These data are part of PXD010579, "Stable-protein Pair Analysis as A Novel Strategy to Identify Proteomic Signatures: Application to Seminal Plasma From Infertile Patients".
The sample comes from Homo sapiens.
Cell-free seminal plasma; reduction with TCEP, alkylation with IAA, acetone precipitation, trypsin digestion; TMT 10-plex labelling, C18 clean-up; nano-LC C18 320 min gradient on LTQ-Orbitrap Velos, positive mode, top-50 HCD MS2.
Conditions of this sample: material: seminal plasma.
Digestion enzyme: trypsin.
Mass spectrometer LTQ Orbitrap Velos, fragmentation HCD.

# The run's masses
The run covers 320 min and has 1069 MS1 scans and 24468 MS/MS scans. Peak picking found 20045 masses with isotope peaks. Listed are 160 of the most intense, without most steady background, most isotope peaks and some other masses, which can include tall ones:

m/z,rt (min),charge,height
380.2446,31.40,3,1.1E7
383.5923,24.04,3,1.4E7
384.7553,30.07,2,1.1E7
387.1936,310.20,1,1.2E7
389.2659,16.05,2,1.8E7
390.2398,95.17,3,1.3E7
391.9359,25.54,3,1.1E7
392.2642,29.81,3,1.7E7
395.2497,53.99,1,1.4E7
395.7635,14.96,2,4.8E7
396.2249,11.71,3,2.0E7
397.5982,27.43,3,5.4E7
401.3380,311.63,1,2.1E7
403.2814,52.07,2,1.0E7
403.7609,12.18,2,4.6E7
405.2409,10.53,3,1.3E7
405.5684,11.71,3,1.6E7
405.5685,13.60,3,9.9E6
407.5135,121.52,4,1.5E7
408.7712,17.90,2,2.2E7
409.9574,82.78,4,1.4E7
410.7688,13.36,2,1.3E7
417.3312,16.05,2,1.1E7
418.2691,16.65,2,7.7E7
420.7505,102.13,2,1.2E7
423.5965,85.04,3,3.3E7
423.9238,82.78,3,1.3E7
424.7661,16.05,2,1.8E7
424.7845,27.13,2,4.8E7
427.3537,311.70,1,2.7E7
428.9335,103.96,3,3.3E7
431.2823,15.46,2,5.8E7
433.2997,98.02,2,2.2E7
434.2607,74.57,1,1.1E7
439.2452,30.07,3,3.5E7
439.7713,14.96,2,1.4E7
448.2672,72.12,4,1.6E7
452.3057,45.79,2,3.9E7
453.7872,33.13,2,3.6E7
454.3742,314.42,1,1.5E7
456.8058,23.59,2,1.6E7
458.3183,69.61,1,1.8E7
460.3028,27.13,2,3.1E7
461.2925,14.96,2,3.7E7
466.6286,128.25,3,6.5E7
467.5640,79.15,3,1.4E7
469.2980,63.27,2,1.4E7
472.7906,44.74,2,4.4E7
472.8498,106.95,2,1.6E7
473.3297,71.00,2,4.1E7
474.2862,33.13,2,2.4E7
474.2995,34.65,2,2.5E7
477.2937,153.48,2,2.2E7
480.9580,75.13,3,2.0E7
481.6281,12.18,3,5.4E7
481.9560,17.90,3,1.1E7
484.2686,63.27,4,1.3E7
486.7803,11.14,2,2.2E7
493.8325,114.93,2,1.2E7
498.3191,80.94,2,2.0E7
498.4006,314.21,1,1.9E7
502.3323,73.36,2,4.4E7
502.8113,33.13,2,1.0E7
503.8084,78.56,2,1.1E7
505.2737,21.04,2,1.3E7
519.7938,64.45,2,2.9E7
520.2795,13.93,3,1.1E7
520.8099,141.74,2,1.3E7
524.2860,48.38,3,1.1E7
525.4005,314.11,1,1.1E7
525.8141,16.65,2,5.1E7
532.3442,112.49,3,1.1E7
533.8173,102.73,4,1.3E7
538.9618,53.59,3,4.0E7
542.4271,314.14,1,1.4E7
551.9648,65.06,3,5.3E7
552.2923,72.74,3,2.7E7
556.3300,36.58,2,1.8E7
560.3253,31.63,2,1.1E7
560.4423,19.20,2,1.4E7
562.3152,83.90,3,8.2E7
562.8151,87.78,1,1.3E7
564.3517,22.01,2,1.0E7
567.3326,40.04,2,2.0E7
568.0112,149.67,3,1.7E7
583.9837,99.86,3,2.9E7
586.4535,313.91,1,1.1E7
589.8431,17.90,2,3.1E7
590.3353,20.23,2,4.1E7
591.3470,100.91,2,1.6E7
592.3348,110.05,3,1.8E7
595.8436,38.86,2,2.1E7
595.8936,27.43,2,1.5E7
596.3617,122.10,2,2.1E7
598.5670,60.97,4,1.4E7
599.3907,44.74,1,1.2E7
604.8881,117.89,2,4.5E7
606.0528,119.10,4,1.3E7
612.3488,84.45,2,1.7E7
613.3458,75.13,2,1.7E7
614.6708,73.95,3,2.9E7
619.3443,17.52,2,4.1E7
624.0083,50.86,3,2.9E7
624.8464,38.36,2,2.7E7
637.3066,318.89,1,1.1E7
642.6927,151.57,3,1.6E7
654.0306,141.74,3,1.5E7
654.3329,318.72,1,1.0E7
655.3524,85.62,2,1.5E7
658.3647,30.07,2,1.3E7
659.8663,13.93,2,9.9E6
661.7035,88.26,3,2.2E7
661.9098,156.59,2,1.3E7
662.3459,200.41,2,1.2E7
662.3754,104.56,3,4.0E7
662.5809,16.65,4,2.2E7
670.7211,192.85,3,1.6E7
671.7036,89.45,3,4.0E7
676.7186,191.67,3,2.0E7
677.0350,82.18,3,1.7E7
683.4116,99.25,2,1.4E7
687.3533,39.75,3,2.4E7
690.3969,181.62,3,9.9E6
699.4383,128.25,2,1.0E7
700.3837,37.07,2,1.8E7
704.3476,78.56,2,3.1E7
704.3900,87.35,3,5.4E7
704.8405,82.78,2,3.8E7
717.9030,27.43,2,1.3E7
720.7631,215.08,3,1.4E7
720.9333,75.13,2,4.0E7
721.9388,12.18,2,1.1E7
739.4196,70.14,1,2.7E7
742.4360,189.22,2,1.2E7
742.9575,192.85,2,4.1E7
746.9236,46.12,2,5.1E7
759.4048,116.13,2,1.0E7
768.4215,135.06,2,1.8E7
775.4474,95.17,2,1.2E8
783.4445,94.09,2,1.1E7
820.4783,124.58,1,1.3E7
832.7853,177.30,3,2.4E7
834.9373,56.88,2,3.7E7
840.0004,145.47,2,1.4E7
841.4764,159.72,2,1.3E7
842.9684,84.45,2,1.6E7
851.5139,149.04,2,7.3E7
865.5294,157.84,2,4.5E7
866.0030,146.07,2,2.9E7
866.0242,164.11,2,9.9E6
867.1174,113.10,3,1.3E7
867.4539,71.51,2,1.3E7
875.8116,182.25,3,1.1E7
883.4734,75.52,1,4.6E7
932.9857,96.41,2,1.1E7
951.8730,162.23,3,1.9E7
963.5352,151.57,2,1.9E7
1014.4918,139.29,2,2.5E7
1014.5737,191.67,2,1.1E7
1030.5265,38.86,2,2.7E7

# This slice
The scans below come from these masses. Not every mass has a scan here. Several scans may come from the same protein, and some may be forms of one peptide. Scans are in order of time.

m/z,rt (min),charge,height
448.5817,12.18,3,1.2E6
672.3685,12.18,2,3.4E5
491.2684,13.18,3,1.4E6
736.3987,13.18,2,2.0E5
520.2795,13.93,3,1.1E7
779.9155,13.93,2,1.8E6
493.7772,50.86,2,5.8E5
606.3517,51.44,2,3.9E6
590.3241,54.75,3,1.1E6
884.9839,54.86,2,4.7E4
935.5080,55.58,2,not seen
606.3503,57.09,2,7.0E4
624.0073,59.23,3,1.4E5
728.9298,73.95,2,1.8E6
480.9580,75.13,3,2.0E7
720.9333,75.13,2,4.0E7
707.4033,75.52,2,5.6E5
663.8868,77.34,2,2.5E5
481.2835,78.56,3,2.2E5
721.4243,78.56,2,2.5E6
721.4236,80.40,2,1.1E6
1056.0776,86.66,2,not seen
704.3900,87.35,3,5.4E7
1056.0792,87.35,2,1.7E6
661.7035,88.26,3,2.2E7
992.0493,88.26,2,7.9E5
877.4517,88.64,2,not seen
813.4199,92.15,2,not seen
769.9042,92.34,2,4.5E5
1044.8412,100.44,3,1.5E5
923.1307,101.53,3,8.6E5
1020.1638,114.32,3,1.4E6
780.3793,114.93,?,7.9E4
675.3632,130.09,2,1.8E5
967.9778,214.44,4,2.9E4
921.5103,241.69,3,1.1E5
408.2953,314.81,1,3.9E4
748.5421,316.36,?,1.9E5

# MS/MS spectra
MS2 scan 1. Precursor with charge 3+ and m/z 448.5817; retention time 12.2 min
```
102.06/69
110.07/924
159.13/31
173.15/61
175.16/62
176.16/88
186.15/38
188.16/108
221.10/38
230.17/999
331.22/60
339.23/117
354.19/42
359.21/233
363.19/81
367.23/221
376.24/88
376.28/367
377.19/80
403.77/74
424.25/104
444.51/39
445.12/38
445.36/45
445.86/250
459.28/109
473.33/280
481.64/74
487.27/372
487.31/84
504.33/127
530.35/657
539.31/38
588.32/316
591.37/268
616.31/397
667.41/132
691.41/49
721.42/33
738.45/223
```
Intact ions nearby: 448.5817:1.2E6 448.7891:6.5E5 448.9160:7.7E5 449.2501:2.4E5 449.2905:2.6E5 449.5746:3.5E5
Fragment matches: y1 376.28, y2 504.33, y3 591.37, b1 359.21, b2 487.27, b3 616.31, b4^2+ 377.19, y2-NH3 487.31, a1 331.22, a2 459.28, a3 588.32, immonium E 102.06, immonium H 110.07, tag ion 230.17
Best candidate: (tmt)-EQEHSQK(tmt), 99%
Protein: Semenogelin-1 (SEMG1, P04279)

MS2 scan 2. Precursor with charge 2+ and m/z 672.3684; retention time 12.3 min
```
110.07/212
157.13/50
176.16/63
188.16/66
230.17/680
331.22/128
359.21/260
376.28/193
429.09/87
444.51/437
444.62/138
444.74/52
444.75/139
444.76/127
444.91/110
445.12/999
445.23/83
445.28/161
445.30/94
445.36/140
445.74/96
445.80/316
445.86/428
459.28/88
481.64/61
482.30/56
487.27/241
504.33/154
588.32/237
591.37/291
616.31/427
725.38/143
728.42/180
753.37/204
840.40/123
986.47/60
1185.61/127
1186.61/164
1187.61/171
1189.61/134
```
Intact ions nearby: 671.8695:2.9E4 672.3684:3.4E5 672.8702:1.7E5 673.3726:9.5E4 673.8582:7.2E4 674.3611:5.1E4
The same neutral mass as scan 1, in a different charge state and at about the same time. Recurring here: that scan's b1, b2, b3, y1, y2 and y3.
Fragment matches: y1 376.28, y2 504.33, y3 591.37, y4 728.42, b1 359.21, b2 487.27, b3 616.31, b4 753.37, b5 840.40, a1 331.22, a2 459.28, a3 588.32, a4 725.38, immonium H 110.07, tag ion 230.17
Best candidate: (tmt)-EQEHSQK(tmt), 99%
Protein: Semenogelin-1 (SEMG1, P04279)

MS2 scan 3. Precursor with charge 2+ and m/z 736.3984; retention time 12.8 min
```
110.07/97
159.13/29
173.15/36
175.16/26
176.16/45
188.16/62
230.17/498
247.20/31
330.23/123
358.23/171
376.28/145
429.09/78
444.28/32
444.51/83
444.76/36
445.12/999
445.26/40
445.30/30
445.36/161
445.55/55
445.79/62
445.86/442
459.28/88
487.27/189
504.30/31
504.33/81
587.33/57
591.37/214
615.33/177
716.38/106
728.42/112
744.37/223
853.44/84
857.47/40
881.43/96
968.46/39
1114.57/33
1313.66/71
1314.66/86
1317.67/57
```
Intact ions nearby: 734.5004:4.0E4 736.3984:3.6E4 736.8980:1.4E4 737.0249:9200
Relative to scan 1, the neutral mass is about 128.06 Da heavier. Shared peaks include that scan's y1, y2 and y3. Moved by the same mass: that scan's b1 to 487.27 (b2 here), b2 to 615.33 (b3 here), b3 to 744.37 (b4 here).
Fragment matches: y1 376.28, y2 504.33, y3 591.37, y4 728.42, y5 857.47, y7 1114.57, b1 358.23, b2 487.27, b3 615.33, b4 744.37, b5 881.43, b6 968.46, a1 330.23, a2 459.28, a3 587.33, a4 716.38, a5 853.44, immonium H 110.07, tag ion 230.17
Best candidate: (tmt)-QEQEHSQK(tmt), 99%
Protein: Semenogelin-1 (SEMG1, P04279)

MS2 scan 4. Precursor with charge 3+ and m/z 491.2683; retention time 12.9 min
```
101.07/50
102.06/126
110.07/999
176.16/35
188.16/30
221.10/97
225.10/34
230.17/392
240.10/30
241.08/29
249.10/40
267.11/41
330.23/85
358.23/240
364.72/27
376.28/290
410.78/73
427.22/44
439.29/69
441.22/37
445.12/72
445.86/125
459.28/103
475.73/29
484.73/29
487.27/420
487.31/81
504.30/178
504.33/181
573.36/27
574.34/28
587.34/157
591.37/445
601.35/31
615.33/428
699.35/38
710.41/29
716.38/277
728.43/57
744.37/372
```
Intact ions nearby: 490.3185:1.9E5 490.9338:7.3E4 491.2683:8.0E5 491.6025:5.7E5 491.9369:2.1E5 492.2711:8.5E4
The same neutral mass as scan 3, in a different charge state and at about the same time. The peaks in common include that scan's b1, b2, b3, b4, y1, y2, y3 and y4.
Fragment matches: y1 376.28, y2 504.33, y3 591.37, y4 728.43, y4^2+ 364.72, b1 358.23, b2 487.27, b3 615.33, b4 744.37, b5^2+ 441.22, b6^2+ 484.73, y2-NH3 487.31, y3-H2O 573.36, y3-NH3 574.34, y4-H2O 710.41, b6-H2O^2+ 475.73, a1 330.23, a2 459.28, a3 587.34, a4 716.38, int(HS) 225.10, int(EH-H2O) 249.10, int(EH) 267.11, immonium Q 101.07, immonium E 102.06, immonium H 110.07, tag ion 230.17
Best candidate: (tmt)-QEQEHSQK(tmt), 99%
Protein: Semenogelin-1 (SEMG1, P04279)

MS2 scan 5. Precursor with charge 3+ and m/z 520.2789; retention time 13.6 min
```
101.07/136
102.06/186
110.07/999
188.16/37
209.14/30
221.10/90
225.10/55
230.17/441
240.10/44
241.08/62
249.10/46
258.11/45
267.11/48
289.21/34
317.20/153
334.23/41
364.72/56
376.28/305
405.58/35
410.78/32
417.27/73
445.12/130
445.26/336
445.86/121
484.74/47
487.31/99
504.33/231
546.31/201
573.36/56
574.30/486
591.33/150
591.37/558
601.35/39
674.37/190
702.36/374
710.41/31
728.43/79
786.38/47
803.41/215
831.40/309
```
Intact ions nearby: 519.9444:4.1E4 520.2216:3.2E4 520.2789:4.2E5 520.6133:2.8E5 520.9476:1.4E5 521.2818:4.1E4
Against scan 4, this peptide measures about 87.03 Da heavier. Shared peaks include scan 4's y1, y2, y3, y4 and y4^2+. Moved by the same mass, divided by the ion's charge: scan 4's b1 to 445.26 (b2 here), b2 to 574.30 (b3 here), b3 to 702.36 (b4 here), b4 to 831.40 (b5 here), b5^2+ to 484.74 (b6^2+ here).
Fragment matches: y1 376.28, y2 504.33, y3 591.37, y4 728.43, y4^2+ 364.72, b1 317.20, b2 445.26, b3 574.30, b4 702.36, b5 831.40, b6^2+ 484.74, y2-NH3 487.31, y3-H2O 573.36, y4-H2O 710.41, a1 289.21, a2 417.27, a3 546.31, a4 674.37, a5 803.41, int(HS) 225.10, int(QE-H2O) 240.10, int(EH-H2O) 249.10, int(QE) 258.11, int(EH) 267.11, immonium Q 101.07, immonium E 102.06, immonium H 110.07, tag ion 230.17
Best candidate: (tmt)-SQEQEHSQK(tmt), 99%
Protein: Semenogelin-1 (SEMG1, P04279)

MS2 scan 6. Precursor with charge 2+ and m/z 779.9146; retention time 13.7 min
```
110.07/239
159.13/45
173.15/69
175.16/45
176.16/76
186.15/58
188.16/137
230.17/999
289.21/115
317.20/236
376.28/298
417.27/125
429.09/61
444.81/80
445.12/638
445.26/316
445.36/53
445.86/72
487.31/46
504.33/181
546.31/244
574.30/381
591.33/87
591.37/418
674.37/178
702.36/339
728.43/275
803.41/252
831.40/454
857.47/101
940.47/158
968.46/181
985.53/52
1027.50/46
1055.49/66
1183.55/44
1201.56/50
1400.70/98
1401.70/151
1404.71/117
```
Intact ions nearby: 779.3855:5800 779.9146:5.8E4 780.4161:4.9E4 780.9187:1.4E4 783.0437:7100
Same neutral mass as scan 5, in a different charge state and at about the same time. Recurring here: that scan's b2, b3, b4, b5, y1, y2, y3 and y4.
Fragment matches: y1 376.28, y2 504.33, y3 591.37, y4 728.43, y5 857.47, y6 985.53, b1 317.20, b2 445.26, b3 574.30, b4 702.36, b5 831.40, b6 968.46, b7 1055.49, b8 1183.55, y2-NH3 487.31, a1 289.21, a2 417.27, a3 546.31, a4 674.37, a5 803.41, a6 940.47, a7 1027.50, immonium H 110.07, tag ion 230.17
Best candidate: (tmt)-SQEQEHSQK(tmt), 99%
Protein: Semenogelin-1 (SEMG1, P04279)

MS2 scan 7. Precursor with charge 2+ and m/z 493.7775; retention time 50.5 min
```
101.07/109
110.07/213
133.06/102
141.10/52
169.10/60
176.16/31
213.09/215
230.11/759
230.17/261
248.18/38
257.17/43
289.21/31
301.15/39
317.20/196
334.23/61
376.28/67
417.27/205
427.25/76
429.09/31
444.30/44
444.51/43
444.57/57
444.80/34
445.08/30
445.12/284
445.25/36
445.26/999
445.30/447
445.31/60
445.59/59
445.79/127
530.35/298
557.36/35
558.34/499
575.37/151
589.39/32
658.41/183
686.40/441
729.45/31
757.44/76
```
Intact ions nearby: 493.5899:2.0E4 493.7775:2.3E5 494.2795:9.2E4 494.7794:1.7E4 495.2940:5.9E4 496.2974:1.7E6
Fragment matches: y1 133.06, y2 230.11, y3 301.15, b1 317.20, b2 445.26, b3 558.34, b4 686.40, b5 757.44, y2-NH3 213.09, b2-H2O 427.25, a1 289.21, a2 417.27, a3 530.35, a4 658.41, a5 729.45, int(AP-CO) 141.10, int(AP) 169.10, immonium Q 101.07, tag ion 230.17
Best candidate: (tmt)-SQIQAPN, 99%
Protein: Semenogelin-1 (SEMG1, P04279)

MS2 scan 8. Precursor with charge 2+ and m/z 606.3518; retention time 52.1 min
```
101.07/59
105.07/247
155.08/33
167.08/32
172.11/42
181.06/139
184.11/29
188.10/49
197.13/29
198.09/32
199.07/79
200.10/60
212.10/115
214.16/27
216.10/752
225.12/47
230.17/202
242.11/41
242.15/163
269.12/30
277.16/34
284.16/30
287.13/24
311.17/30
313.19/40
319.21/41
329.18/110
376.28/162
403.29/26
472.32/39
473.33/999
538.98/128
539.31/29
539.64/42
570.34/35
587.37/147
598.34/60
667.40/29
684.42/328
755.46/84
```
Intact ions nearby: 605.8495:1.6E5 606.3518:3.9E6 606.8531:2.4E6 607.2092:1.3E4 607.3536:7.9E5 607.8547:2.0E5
Fragment matches: y1 376.28, y2 473.33, y3 587.37, y4 684.42, y5 755.46, b2 216.10, b3 329.18, y3-NH3 570.34, y4-NH3 667.40, b2-H2O 198.09, b2-NH3 199.07, b3-H2O 311.17, a2 188.10, int(QA-CO) 172.11, int(PN-CO) 184.11, int(QA) 200.10, int(PN) 212.10, int(QI-CO) 214.16, int(QI) 242.15, int(IQA) 313.19, immonium Q 101.07, tag ion 230.17
Best candidate: SQIQAPNPK(tmt), 99%
Protein: Semenogelin-1 (SEMG1, P04279)

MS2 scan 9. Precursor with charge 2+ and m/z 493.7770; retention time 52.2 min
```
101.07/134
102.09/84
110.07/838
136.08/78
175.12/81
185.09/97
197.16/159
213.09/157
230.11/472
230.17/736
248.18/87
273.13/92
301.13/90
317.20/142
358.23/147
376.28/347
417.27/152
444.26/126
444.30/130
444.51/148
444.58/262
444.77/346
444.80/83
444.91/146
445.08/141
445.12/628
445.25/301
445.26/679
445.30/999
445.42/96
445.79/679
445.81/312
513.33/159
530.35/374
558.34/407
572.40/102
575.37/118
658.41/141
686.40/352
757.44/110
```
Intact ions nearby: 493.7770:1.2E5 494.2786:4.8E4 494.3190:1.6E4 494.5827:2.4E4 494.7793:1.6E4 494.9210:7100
The same precursor as scan 7, but 2 min later. Recurring here: that scan's b1, b2, b3, b4, b5 and y2.
Fragment matches: y2 230.11, b1 317.20, b2 445.26, b3 558.34, b4 686.40, b5 757.44, y2-NH3 213.09, a2 417.27, a3 530.35, a4 658.41, immonium Q 101.07, tag ion 230.17
Best candidate: (tmt)-SQIQAPN, 95%
Protein: Semenogelin-1 (SEMG1, P04279)

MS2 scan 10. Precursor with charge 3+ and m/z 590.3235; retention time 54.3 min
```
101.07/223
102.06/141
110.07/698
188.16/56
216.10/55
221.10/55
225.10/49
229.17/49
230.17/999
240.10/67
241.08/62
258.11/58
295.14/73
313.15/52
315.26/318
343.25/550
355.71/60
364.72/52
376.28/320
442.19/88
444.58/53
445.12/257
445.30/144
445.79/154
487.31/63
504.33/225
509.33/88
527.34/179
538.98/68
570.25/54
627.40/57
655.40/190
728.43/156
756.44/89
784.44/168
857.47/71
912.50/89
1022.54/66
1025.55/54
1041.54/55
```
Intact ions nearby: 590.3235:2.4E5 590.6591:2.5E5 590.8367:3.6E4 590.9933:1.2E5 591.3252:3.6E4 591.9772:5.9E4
Relative to scan 5, the neutral mass is about 210.13 Da heavier. Recurring here: that scan's y1, y2, y4 and y4^2+. Shifted by that mass: that scan's b1 to 527.34 (b3 here), b2 to 655.40 (b4 here), b3 to 784.44 (b5 here), b4 to 912.50 (b6 here), b5 to 1041.54 (b7 here).
Fragment matches: y1 376.28, y2 504.33, y4 728.43, y4^2+ 364.72, y5 857.47, b1 343.25, b3 527.34, b4 655.40, b5 784.44, b6 912.50, b7 1041.54, y2-NH3 487.31, y4-H2O^2+ 355.71, b3-H2O 509.33, a1 315.26, a4 627.40, a5 756.44, int(SQ) 216.10, int(HS) 225.10, int(QE-H2O) 240.10, int(QE) 258.11, int(PSQ-H2O) 295.14, int(PSQ) 313.15, int(PSQE) 442.19, int(PSQEQ) 570.25, immonium Q 101.07, immonium E 102.06, immonium H 110.07, tag ion 230.17
Best candidate: (tmt)-IPSQEQEHSQK(tmt), 99%
Protein: Semenogelin-1 (SEMG1, P04279)

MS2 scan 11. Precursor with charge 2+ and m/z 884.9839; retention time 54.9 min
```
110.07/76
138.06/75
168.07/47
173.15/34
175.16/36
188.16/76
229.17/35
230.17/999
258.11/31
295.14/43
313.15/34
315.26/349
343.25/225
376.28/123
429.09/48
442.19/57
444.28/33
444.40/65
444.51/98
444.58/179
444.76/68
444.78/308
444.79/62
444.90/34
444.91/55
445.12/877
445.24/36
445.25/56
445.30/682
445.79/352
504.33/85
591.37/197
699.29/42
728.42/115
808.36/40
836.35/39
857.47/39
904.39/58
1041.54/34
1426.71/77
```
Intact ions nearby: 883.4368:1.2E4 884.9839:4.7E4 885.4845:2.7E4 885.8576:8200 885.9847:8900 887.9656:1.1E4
Same neutral mass as scan 10, in a different charge state. Recurring here: scan 10's b1, b7, y1, y2, y4 and y5.
Fragment matches: y1 376.28, y2 504.33, y3 591.37, y4 728.42, y5 857.47, y10 1426.71, b1 343.25, b7 1041.54, a1 315.26, int(PSQ-H2O) 295.14, int(PSQ) 313.15, int(PSQE) 442.19, int(PSQEQE) 699.29, immonium H 110.07, tag ion 230.17
Best candidate: (tmt)-IPSQEQEHSQK(tmt), 99%
Protein: Semenogelin-1 (SEMG1, P04279)

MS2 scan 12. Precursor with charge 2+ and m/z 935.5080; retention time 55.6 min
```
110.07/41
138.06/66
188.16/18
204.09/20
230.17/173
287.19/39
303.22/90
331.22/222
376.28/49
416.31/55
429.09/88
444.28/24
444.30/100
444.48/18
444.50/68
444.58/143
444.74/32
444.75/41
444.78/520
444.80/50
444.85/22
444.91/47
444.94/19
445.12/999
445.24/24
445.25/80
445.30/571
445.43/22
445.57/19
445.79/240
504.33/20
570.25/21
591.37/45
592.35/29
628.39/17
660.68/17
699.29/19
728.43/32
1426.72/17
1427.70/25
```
Against scan 11, this peptide measures about 101.05 Da heavier. Shared peaks include scan 11's y1, y2, y3, y4 and y10. Moved by the same mass: that scan's b1 to 444.30 (b2 here).
Fragment matches: y1 376.28, y2 504.33, y3 591.37, y4 728.43, y10 1426.72, b1 331.22, b2 444.30, b4 628.39, a1 303.22, a2 416.31, immonium H 110.07, tag ion 230.17
Best candidate: (tmt)-TIPSQEQEHSQK(tmt), 99%
Protein: Semenogelin-1 (SEMG1, P04279)

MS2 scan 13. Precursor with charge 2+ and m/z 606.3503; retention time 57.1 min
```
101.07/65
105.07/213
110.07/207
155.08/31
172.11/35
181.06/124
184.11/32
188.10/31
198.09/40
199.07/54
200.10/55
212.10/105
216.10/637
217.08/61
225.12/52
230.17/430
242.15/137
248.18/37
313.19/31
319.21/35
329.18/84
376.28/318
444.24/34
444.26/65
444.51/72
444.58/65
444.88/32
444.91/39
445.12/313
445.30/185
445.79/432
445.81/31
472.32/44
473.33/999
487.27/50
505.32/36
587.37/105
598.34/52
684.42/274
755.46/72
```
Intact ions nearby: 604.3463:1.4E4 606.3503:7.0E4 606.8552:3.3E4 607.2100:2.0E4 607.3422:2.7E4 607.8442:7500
Same precursor as scan 8, but 5 min later. The peaks in common include that scan's b2, b3, y1, y2, y3, y4 and y5.
Fragment matches: y1 376.28, y2 473.33, y3 587.37, y4 684.42, y5 755.46, b2 216.10, b3 329.18, b2-H2O 198.09, b2-NH3 199.07, a2 188.10, int(QA-CO) 172.11, int(PN-CO) 184.11, int(QA) 200.10, int(PN) 212.10, int(QI) 242.15, int(IQA) 313.19, immonium Q 101.07, tag ion 230.17
Best candidate: SQIQAPNPK(tmt), 99%
Protein: Semenogelin-1 (SEMG1, P04279)

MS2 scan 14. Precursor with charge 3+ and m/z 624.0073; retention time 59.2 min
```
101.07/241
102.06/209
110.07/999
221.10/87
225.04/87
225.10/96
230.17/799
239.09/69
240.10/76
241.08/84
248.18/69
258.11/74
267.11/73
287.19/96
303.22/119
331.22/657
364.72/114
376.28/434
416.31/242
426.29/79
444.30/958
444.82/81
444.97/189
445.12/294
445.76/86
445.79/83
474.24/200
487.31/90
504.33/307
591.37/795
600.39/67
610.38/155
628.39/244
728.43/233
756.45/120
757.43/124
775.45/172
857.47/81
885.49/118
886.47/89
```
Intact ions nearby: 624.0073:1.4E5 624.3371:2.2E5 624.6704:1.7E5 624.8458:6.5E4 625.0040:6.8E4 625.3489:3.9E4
Same neutral mass as scan 12, at another charge, but 4 min later. Shared peaks include scan 12's b1, b2, b4, y1, y2, y3 and y4.
Fragment matches: y1 376.28, y2 504.33, y3 591.37, y4 728.43, y4^2+ 364.72, y5 857.47, b1 331.22, b2 444.30, b4 628.39, b5 756.45, b6 885.49, y2-NH3 487.31, b2-H2O 426.29, b4-H2O 610.38, a1 303.22, a2 416.31, a4 600.39, int(HS) 225.10, int(QE-H2O) 240.10, int(QE) 258.11, int(EH) 267.11, immonium Q 101.07, immonium E 102.06, immonium H 110.07, tag ion 230.17
Best candidate: (tmt)-TIPSQEQEHSQK(tmt), 99%
Protein: Semenogelin-1 (SEMG1, P04279)

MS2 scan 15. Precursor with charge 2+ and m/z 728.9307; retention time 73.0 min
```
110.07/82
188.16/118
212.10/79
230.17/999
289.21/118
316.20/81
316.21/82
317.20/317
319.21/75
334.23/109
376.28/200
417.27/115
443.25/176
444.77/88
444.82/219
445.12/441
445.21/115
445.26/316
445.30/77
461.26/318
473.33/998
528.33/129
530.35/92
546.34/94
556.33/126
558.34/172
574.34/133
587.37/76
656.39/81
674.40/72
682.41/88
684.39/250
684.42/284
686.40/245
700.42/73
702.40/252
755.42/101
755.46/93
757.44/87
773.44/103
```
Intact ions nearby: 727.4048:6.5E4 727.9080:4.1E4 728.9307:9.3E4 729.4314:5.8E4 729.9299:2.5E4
Fragment matches: no ion series assigned
Best candidate: none found

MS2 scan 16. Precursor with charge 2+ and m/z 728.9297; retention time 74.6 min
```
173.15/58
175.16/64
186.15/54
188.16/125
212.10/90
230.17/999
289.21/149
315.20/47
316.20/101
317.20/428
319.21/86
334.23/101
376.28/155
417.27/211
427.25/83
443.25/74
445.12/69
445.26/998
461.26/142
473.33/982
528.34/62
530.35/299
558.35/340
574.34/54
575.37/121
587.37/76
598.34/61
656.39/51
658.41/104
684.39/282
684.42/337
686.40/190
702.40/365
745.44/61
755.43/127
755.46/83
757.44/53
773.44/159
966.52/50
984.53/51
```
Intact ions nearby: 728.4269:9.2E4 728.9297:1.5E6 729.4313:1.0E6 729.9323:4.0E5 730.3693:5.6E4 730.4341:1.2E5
Fragment matches: no ion series assigned
Best candidate: unknown

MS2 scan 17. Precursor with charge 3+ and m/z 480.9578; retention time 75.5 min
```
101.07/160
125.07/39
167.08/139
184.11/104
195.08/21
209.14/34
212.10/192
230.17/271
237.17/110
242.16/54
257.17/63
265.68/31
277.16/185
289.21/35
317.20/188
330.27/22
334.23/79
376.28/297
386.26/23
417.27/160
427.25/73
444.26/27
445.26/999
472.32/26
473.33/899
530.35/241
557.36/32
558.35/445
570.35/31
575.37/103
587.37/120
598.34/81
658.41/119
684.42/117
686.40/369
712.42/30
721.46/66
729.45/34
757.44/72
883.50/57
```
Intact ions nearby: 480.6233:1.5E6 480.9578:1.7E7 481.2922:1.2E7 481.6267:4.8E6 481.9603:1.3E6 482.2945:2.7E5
Compared with scan 8, this peptide measures about 229.16 Da heavier. The peaks in common include that scan's y1, y2, y3 and y4. Shifted by that mass: that scan's b2 to 445.26, b3 to 558.35.
Fragment matches: y1 376.28, y2 473.33, y2^2+ 237.17, y3 587.37, y4 684.42, b1 317.20, b2 445.26, b3 558.35, b4 686.40, b5 757.44, y3-NH3 570.35, b2-H2O 427.25, a1 289.21, a2 417.27, a3 530.35, a4 658.41, a5 729.45, int(PN-CO) 184.11, int(PN) 212.10, immonium Q 101.07, tag ion 230.17
Best candidate: (tmt)-SQIQAPNPK(tmt), 99%
Protein: Semenogelin-1 (SEMG1, P04279)

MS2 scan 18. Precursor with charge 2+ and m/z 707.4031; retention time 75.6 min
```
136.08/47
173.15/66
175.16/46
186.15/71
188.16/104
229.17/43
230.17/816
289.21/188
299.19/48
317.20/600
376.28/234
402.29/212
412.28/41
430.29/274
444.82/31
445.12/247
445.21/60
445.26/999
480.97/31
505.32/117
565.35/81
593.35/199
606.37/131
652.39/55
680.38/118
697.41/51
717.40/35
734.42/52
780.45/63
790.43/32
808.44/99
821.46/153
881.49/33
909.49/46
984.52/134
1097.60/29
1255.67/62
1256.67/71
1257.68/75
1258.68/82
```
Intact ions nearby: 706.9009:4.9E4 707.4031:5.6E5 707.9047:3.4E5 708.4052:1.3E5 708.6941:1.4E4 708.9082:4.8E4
Fragment matches: y1 376.28, y2 505.32, y3 606.37, y4 734.42, y5 821.46, y6 984.52, y7 1097.60, b1 317.20, b2 430.29, b3 593.35, b4 680.38, b5 808.44, b6 909.49, y4-NH3 717.40, b2-H2O 412.28, b5-H2O 790.43, a1 289.21, a2 402.29, a3 565.35, a4 652.39, a5 780.45, a6 881.49, immonium Y 136.08, tag ion 230.17
Best candidate: (tmt)-SIYSQTEK(tmt), 99%
Protein: Semenogelin-1 (SEMG1, P04279)

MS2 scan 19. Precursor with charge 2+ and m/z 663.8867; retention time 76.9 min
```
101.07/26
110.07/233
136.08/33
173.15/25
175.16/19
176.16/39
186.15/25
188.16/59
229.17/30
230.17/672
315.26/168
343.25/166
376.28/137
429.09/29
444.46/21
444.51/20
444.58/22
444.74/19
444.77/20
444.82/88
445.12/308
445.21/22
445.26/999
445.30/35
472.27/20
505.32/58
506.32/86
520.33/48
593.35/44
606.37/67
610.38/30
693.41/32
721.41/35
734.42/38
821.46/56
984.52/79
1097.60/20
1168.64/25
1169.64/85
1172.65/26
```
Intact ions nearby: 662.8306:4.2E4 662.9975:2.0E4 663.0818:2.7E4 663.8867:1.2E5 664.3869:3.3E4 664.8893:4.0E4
Compared with scan 18, this peptide measures about 87.03 Da lighter. The peaks in common include that scan's y1, y2, y3, y4, y5 and y6. Shifted by that mass: scan 18's b2 to 343.25 (b1 here), b3 to 506.32 (b2 here), b4 to 593.35 (b3 here), b5 to 721.41 (b4 here).
Fragment matches: y1 376.28, y2 505.32, y3 606.37, y4 734.42, y5 821.46, y6 984.52, b1 343.25, b2 506.32, b3 593.35, b4 721.41, a1 315.26, a4 693.41, immonium Q 101.07, immonium Y 136.08, tag ion 230.17
Best candidate: (tmt)-IYSQTEK(tmt), 99%
Protein: Semenogelin-1 (SEMG1, P04279)

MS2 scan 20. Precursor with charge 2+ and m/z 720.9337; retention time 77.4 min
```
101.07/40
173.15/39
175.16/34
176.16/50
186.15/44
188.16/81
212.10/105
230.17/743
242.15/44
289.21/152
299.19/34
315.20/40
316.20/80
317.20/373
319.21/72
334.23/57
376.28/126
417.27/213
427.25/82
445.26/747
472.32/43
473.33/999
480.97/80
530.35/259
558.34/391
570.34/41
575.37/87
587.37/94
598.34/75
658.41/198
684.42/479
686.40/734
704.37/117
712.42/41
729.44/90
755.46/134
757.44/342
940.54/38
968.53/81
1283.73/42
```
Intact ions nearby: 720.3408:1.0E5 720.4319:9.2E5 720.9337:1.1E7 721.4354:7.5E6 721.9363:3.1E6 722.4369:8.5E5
The same neutral mass as scan 17, at another charge, but 2 min later. Recurring here: scan 17's b2, b3, b4, b5, y1, y2, y3 and y4.
Fragment matches: y1 376.28, y2 473.33, y3 587.37, y4 684.42, y5 755.46, b1 317.20, b2 445.26, b3 558.34, b4 686.40, b5 757.44, b7 968.53, y3-NH3 570.34, b2-H2O 427.25, a1 289.21, a2 417.27, a3 530.35, a4 658.41, a5 729.44, a7 940.54, p-NH3^2+ 712.42, int(PN) 212.10, int(QI) 242.15, immonium Q 101.07, tag ion 230.17
Best candidate: (tmt)-SQIQAPNPK(tmt), 99%
Protein: Semenogelin-1 (SEMG1, P04279)

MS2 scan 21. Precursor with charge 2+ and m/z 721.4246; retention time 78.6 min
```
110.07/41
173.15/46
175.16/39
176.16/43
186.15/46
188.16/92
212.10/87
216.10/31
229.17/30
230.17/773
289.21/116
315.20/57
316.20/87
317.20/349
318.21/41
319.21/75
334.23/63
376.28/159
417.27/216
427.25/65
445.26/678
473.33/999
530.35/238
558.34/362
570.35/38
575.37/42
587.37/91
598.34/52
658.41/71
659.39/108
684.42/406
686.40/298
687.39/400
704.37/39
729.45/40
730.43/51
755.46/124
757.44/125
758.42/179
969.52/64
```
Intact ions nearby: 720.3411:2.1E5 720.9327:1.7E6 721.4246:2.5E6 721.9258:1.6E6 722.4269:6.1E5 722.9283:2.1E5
Relative to scan 20, the neutral mass is about 0.98 Da heavier. Recurring here: that scan's b1, b2, b3, y1, y2, y3, y4 and y5. Shifted by that mass: scan 20's b4 to 687.39, b5 to 758.42, b7 to 969.52.
Fragment matches: y1 376.28, y2 473.33, y3 587.37, y4 684.42, y5 755.46, b1 317.20, b2 445.26, b3 558.34, b4 687.39, b5 758.42, b7 969.52, y3-NH3 570.35, b2-H2O 427.25, a1 289.21, a2 417.27, a3 530.35, a4 659.39, a5 730.43, int(PN) 212.10, tag ion 230.17
Best candidate: (tmt)-SQIQ(deam)APNPK(tmt), 99%
Protein: Semenogelin-1 (SEMG1, P04279)

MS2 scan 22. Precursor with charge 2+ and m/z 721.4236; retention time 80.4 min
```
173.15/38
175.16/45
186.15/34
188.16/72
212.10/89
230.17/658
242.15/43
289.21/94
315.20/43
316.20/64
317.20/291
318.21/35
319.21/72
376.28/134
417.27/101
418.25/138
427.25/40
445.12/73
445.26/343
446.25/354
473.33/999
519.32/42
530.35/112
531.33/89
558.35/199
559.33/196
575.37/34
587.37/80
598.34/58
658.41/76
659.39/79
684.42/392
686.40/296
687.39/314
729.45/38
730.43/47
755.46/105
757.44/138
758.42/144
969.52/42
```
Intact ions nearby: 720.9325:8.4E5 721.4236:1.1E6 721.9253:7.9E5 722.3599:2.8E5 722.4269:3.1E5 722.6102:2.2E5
The same precursor as scan 21, but 2 min later. The peaks in common include scan 21's b4, b5, b7, y1, y2, y3, y4 and y5.
Fragment matches: y1 376.28, y2 473.33, y3 587.37, y4 684.42, y5 755.46, b1 317.20, b2 445.26, b3 558.35, b4 687.39, b5 758.42, b7 969.52, b2-H2O 427.25, a1 289.21, a2 417.27, a3 530.35, a4 659.39, a5 730.43, int(PN) 212.10, int(QI) 242.15, tag ion 230.17
Best candidate: (tmt)-SQIQ(deam)APNPK(tmt), 80%; or (tmt)-SQ(deam)IQAPNPK(tmt), 15%
Protein: Semenogelin-1 (SEMG1, P04279)

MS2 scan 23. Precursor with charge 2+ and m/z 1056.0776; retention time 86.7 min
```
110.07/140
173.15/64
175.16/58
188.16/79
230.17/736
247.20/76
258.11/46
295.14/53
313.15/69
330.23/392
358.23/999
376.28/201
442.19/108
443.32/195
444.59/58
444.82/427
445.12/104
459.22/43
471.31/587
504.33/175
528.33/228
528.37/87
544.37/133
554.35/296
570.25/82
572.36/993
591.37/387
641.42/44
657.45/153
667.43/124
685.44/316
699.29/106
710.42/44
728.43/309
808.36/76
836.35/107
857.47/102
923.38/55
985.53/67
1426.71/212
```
Relative to scan 12, the neutral mass is about 241.14 Da heavier. Shared peaks include scan 12's y1, y2, y3, y4 and y10. Shifted by that mass: scan 12's b1 to 572.36 (b3 here), b2 to 685.44 (b4 here).
Fragment matches: y1 376.28, y2 504.33, y3 591.37, y4 728.43, y5 857.47, y6 985.53, y10 1426.71, b1 358.23, b2 471.31, b3 572.36, b4 685.44, y4-H2O 710.42, b3-H2O 554.35, b4-H2O 667.43, a1 330.23, a2 443.32, a3 544.37, a4 657.45, int(QE) 258.11, int(PSQ-H2O) 295.14, int(PSQ) 313.15, int(PSQE) 442.19, int(PSQEQ) 570.25, int(PSQEQE) 699.29, immonium H 110.07, tag ion 230.17
Best candidate: (tmt)-QITIPSQEQEHSQK(tmt), 99%
Protein: Semenogelin-1 (SEMG1, P04279)

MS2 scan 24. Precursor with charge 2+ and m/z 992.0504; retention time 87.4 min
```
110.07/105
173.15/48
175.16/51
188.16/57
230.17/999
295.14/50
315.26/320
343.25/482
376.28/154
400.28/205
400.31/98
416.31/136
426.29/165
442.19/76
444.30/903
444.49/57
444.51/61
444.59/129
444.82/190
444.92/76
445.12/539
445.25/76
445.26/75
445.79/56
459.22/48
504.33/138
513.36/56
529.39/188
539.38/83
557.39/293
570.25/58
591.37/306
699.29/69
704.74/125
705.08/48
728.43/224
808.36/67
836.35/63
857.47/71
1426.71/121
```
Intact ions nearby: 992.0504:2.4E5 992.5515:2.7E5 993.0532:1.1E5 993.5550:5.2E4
Compared with scan 12, this peptide measures about 113.08 Da heavier. The peaks in common include that scan's y1, y2, y3, y4 and y10. Moved by the same mass: scan 12's b1 to 444.30 (b2 here), b2 to 557.39 (b3 here).
Fragment matches: y1 376.28, y2 504.33, y3 591.37, y4 728.43, y5 857.47, y10 1426.71, b1 343.25, b2 444.30, b3 557.39, b2-H2O 426.29, b3-H2O 539.38, a1 315.26, a2 416.31, a3 529.39, int(PSQE) 442.19, int(PSQEQ) 570.25, int(PSQEQE) 699.29, immonium H 110.07, tag ion 230.17
Best candidate: (tmt)-ITIPSQEQEHSQK(tmt), 99%
Protein: Semenogelin-1 (SEMG1, P04279)

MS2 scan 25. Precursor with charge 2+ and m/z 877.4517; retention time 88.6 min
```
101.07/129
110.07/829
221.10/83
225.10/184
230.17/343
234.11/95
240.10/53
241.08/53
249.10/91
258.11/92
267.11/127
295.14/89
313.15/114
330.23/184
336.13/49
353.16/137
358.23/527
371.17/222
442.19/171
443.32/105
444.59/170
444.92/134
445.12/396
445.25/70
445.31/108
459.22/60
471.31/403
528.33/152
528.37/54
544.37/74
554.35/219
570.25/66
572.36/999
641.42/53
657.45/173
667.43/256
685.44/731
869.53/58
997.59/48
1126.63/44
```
Compared with scan 23, this peptide measures about 357.25 Da lighter. Recurring here: scan 23's b1, b2, b3 and b4. Shifted by that mass: scan 23's y3 to 234.11 (y2 here), y4 to 371.17 (y3 here).
Fragment matches: y2 234.11, y3 371.17, b1 358.23, b2 471.31, b3 572.36, b4 685.44, b6 869.53, b7 997.59, b8 1126.63, y3-H2O 353.16, b3-H2O 554.35, b4-H2O 667.43, a1 330.23, a2 443.32, a3 544.37, a4 657.45, int(HS) 225.10, int(QE-H2O) 240.10, int(EH-H2O) 249.10, int(QE) 258.11, int(EH) 267.11, int(PSQ-H2O) 295.14, int(PSQ) 313.15, int(PSQE) 442.19, int(PSQEQ) 570.25, immonium Q 101.07, immonium H 110.07, tag ion 230.17
Best candidate: (tmt)-QITIPSQEQEHSQ, 99%
Protein: Semenogelin-1 (SEMG1, P04279)

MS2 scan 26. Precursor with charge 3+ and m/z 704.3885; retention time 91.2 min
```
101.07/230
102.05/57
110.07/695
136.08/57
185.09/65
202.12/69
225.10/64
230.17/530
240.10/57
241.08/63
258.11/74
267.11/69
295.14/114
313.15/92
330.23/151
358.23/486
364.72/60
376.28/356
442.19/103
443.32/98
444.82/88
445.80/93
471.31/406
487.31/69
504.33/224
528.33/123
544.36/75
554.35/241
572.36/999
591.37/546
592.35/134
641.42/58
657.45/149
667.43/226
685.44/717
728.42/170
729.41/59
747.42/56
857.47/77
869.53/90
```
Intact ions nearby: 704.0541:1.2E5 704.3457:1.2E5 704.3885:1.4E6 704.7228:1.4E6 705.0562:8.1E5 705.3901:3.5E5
The same neutral mass as scan 23, in a different charge state, but 4 min later. Recurring here: that scan's b2, b3, b4, y1, y2, y3, y4 and y5.
Fragment matches: y1 376.28, y2 504.33, y3 591.37, y4 728.42, y4^2+ 364.72, y5 857.47, b1 358.23, b2 471.31, b3 572.36, b4 685.44, b6 869.53, y2-NH3 487.31, b3-H2O 554.35, b4-H2O 667.43, a1 330.23, a2 443.32, a3 544.36, a4 657.45, int(PS) 185.09, int(HS) 225.10, int(QE-H2O) 240.10, int(QE) 258.11, int(EH) 267.11, int(PSQ-H2O) 295.14, int(PSQ) 313.15, int(PSQE) 442.19, immonium Q 101.07, immonium E 102.05, immonium H 110.07, tag ion 230.17
Best candidate: (tmt)-QITIPSQEQEHSQK(tmt), 99%
Protein: Semenogelin-1 (SEMG1, P04279)

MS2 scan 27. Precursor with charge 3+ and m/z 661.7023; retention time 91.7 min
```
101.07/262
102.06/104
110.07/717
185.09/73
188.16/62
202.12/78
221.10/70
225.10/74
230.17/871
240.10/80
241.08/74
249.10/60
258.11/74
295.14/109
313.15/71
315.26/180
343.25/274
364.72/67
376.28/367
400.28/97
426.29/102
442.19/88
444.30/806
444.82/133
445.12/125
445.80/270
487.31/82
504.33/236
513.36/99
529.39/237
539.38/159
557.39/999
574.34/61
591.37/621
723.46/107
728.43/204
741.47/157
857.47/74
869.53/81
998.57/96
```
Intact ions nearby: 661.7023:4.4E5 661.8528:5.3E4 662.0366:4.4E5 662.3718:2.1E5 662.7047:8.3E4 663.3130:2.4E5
Same neutral mass as scan 24, at another charge, but 4 min later. Recurring here: scan 24's b1, b2, b3, y1, y2, y3, y4 and y5.
Fragment matches: y1 376.28, y2 504.33, y3 591.37, y4 728.43, y4^2+ 364.72, y5 857.47, b1 343.25, b2 444.30, b3 557.39, b5 741.47, b6 869.53, b7 998.57, y2-NH3 487.31, y3-NH3 574.34, b2-H2O 426.29, b3-H2O 539.38, b5-H2O 723.46, a1 315.26, a3 529.39, int(PS) 185.09, int(HS) 225.10, int(QE-H2O) 240.10, int(QE) 258.11, int(PSQ-H2O) 295.14, int(PSQ) 313.15, int(PSQE) 442.19, immonium Q 101.07, immonium E 102.06, immonium H 110.07, tag ion 230.17
Best candidate: (tmt)-ITIPSQEQEHSQK(tmt), 99%
Protein: Semenogelin-1 (SEMG1, P04279)

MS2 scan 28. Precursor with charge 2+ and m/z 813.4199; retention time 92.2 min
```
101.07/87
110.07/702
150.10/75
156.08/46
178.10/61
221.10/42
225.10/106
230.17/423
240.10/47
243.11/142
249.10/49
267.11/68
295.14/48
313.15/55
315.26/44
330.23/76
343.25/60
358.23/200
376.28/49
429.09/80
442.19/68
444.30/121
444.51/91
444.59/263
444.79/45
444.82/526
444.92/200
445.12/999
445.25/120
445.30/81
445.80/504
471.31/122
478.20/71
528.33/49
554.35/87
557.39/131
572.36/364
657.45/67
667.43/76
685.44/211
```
Compared with scan 25, the neutral mass is about 128.06 Da lighter. Recurring here: scan 25's b1, b2, b3 and b4. Shifted by that mass: that scan's y3 to 243.11 (y2 here).
Fragment matches: y2 243.11, b1 358.23, b2 471.31, b3 572.36, b4 685.44, y2-H2O 225.10, b3-H2O 554.35, b4-H2O 667.43, a1 330.23, a4 657.45, int(PSQ-H2O) 295.14, int(PSQ) 313.15, int(PSQE) 442.19, immonium Q 101.07, immonium H 110.07, tag ion 230.17
Best candidate: (tmt)-QITIPSQEQEHS, 75%; or anything else, 25%
Protein: Semenogelin-1 (SEMG1, P04279), if the peptide is right

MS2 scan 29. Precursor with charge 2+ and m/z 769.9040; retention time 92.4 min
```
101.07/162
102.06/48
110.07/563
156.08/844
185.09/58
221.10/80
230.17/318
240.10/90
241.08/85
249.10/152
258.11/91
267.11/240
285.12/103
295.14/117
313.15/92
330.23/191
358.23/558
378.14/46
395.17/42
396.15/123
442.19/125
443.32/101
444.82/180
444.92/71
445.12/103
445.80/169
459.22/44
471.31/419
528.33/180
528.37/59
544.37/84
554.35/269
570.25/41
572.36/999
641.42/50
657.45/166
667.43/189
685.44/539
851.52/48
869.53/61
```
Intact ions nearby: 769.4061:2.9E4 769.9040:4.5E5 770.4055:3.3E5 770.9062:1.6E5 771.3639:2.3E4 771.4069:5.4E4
Relative to scan 25, the neutral mass is about 215.10 Da lighter. Recurring here: that scan's b1, b2, b3, b4 and b6. Shifted by that mass: that scan's y3 to 156.08 (y1 here).
Fragment matches: y1 156.08, y2 285.12, b1 358.23, b2 471.31, b3 572.36, b4 685.44, b6 869.53, y2-H2O 267.11, y3-H2O 395.17, y3-NH3 396.15, b3-H2O 554.35, b4-H2O 667.43, b6-H2O 851.52, a1 330.23, a2 443.32, a3 544.37, a4 657.45, int(PS) 185.09, int(QE-H2O) 240.10, int(QE) 258.11, int(PSQ-H2O) 295.14, int(PSQ) 313.15, int(PSQE) 442.19, int(PSQEQ) 570.25, immonium Q 101.07, immonium E 102.06, immonium H 110.07, tag ion 230.17
Best candidate: (tmt)-QITIPSQEQEH, 99%
Protein: Semenogelin-1 (SEMG1, P04279)

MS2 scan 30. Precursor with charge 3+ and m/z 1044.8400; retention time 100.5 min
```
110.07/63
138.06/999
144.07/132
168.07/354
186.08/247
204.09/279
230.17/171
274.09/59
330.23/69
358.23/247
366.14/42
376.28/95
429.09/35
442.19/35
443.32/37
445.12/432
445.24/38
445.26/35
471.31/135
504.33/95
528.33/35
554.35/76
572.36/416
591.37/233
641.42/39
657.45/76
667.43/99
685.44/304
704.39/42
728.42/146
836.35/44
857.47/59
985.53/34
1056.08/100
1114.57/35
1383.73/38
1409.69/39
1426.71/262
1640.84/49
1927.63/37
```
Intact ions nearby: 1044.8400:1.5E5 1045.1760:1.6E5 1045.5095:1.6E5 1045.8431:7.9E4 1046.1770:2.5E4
Fragment matches: y1 376.28, y2 504.33, y3 591.37, y4 728.42, y5 857.47, y6 985.53, y7 1114.57, y10 1426.71, y12 1640.84, b1 358.23, b2 471.31, b3 572.36, b4 685.44, b10 1383.73, y10-NH3 1409.69, b3-H2O 554.35, b4-H2O 667.43, a1 330.23, a2 443.32, a4 657.45, HexNAc fragment 138.06, HexNAc fragment 144.07, HexNAc-2H2O 168.07, HexNAc-H2O 186.08, HexNAc 204.09, NeuAc-H2O 274.09, HexHexNAc 366.14, Y0^3+ 704.39, Y0^2+ 1056.08, int(PSQE) 442.19, immonium H 110.07, tag ion 230.17
Best candidate: (tmt)-QITIPSQEQEHSQK(tmt), carrying O-linked sugar of composition HexNAc2Hex2NeuAc1 (+1021.360 Da) at an undetermined site, 90%
Protein: Semenogelin-1 (SEMG1, P04279)

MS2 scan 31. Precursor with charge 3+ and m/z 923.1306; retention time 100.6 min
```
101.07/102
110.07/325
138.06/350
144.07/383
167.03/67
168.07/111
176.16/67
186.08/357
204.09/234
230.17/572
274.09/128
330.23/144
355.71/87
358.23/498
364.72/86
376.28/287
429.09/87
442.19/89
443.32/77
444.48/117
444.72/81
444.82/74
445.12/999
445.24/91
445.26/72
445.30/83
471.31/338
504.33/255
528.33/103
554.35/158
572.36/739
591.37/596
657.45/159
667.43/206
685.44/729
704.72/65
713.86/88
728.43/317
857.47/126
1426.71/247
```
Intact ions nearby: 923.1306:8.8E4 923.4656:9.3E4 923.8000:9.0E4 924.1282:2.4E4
Fragment matches: no ion series assigned
Best candidate: unidentified

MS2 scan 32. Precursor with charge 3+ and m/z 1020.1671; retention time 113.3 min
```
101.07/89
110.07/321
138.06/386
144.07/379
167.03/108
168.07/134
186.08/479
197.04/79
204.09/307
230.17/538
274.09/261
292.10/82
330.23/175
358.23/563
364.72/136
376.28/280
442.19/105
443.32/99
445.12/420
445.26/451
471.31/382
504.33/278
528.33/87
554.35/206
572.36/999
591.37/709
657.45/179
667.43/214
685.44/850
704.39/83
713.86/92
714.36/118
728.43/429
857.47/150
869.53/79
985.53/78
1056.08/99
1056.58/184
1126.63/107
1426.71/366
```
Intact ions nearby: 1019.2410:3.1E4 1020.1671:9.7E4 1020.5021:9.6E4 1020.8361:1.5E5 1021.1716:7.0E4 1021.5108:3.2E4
Fragment matches: y1 376.28, y2 504.33, y3 591.37, y4 728.43, y4^2+ 364.72, y5 857.47, y6 985.53, y10 1426.71, y10^2+ 713.86, b1 358.23, b2 471.31, b3 572.36, b4 685.44, b6 869.53, b8 1126.63, b3-H2O 554.35, b4-H2O 667.43, a1 330.23, a2 443.32, a4 657.45, HexNAc fragment 138.06, HexNAc fragment 144.07, HexNAc-2H2O 168.07, HexNAc-H2O 186.08, HexNAc 204.09, NeuAc-H2O 274.09, NeuAc 292.10, Y0^3+ 704.39, Y0^2+ 1056.08, int(PSQE) 442.19, immonium Q 101.07, immonium H 110.07, tag ion 230.17, y10^2+ isotope 714.36, Y0^2+ isotope 1056.58
Best candidate: (tmt)-QITIPSQEQEHSQK(tmt) with O-linked sugar of composition HexNAc1Hex1NeuAc2 (+947.323 Da); the site is not settled, 90%
Protein: Semenogelin-1 (SEMG1, P04279)

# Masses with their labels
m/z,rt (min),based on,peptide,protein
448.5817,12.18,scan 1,(tmt)-EQEHSQK(tmt),SEMG1
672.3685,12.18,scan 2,(tmt)-EQEHSQK(tmt),SEMG1
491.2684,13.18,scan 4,(tmt)-QEQEHSQK(tmt),SEMG1
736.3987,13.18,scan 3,(tmt)-QEQEHSQK(tmt),SEMG1
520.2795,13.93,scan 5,(tmt)-SQEQEHSQK(tmt),SEMG1
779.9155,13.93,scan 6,(tmt)-SQEQEHSQK(tmt),SEMG1
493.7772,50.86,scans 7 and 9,(tmt)-SQIQAPN,SEMG1
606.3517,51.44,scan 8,SQIQAPNPK(tmt),SEMG1
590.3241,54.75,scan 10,(tmt)-IPSQEQEHSQK(tmt),SEMG1
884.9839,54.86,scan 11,(tmt)-IPSQEQEHSQK(tmt),SEMG1
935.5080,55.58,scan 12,(tmt)-TIPSQEQEHSQK(tmt),SEMG1
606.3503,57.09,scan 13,SQIQAPNPK(tmt),SEMG1
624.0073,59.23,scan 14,(tmt)-TIPSQEQEHSQK(tmt),SEMG1
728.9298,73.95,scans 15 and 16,unassigned,-
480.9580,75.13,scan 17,(tmt)-SQIQAPNPK(tmt),SEMG1
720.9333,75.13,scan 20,(tmt)-SQIQAPNPK(tmt),SEMG1
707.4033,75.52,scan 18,(tmt)-SIYSQTEK(tmt),SEMG1
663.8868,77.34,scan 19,(tmt)-IYSQTEK(tmt),SEMG1
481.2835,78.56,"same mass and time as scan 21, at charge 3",(tmt)-SQIQ(deam)APNPK(tmt),SEMG1
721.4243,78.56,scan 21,(tmt)-SQIQ(deam)APNPK(tmt),SEMG1
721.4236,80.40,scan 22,(tmt)-SQIQ(deam)APNPK(tmt) (site uncertain),SEMG1
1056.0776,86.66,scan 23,(tmt)-QITIPSQEQEHSQK(tmt),SEMG1
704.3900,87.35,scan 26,(tmt)-QITIPSQEQEHSQK(tmt),SEMG1
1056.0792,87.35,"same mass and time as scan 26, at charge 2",(tmt)-QITIPSQEQEHSQK(tmt),SEMG1
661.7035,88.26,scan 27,(tmt)-ITIPSQEQEHSQK(tmt),SEMG1
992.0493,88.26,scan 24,(tmt)-ITIPSQEQEHSQK(tmt),SEMG1
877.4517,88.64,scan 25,(tmt)-QITIPSQEQEHSQ,SEMG1
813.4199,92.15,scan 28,(tmt)-QITIPSQEQEHS (uncertain),"SEMG1, if the peptide is right"
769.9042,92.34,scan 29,(tmt)-QITIPSQEQEH,SEMG1
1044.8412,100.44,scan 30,"(tmt)-QITIPSQEQEHSQK(tmt) plus O-linked sugar of composition HexNAc2Hex2NeuAc1 (+1021.360 Da), site not determined",SEMG1
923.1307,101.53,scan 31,unassigned,-
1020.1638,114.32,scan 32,(tmt)-QITIPSQEQEHSQK(tmt) with O-linked sugar of composition HexNAc1Hex1NeuAc2 (+947.323 Da); the site is not settled,SEMG1
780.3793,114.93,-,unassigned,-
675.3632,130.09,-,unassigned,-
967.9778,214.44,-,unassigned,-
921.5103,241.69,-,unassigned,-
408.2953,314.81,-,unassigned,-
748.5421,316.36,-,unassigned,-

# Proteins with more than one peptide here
- Scans 1, 2, 3, 4, 5, 6, 7, 8, 9, 10, 11, 12, 13, 14, 17, 18, 19, 20, 21, 22, 23, 24, 25, 26, 27, 29, 30 and 32: 13 peptides of Semenogelin-1 (SEMG1, P04279). These scans cover residues 329-342, 373-380 and 386-394 of its 462 residues. Scan 28 may belong here too.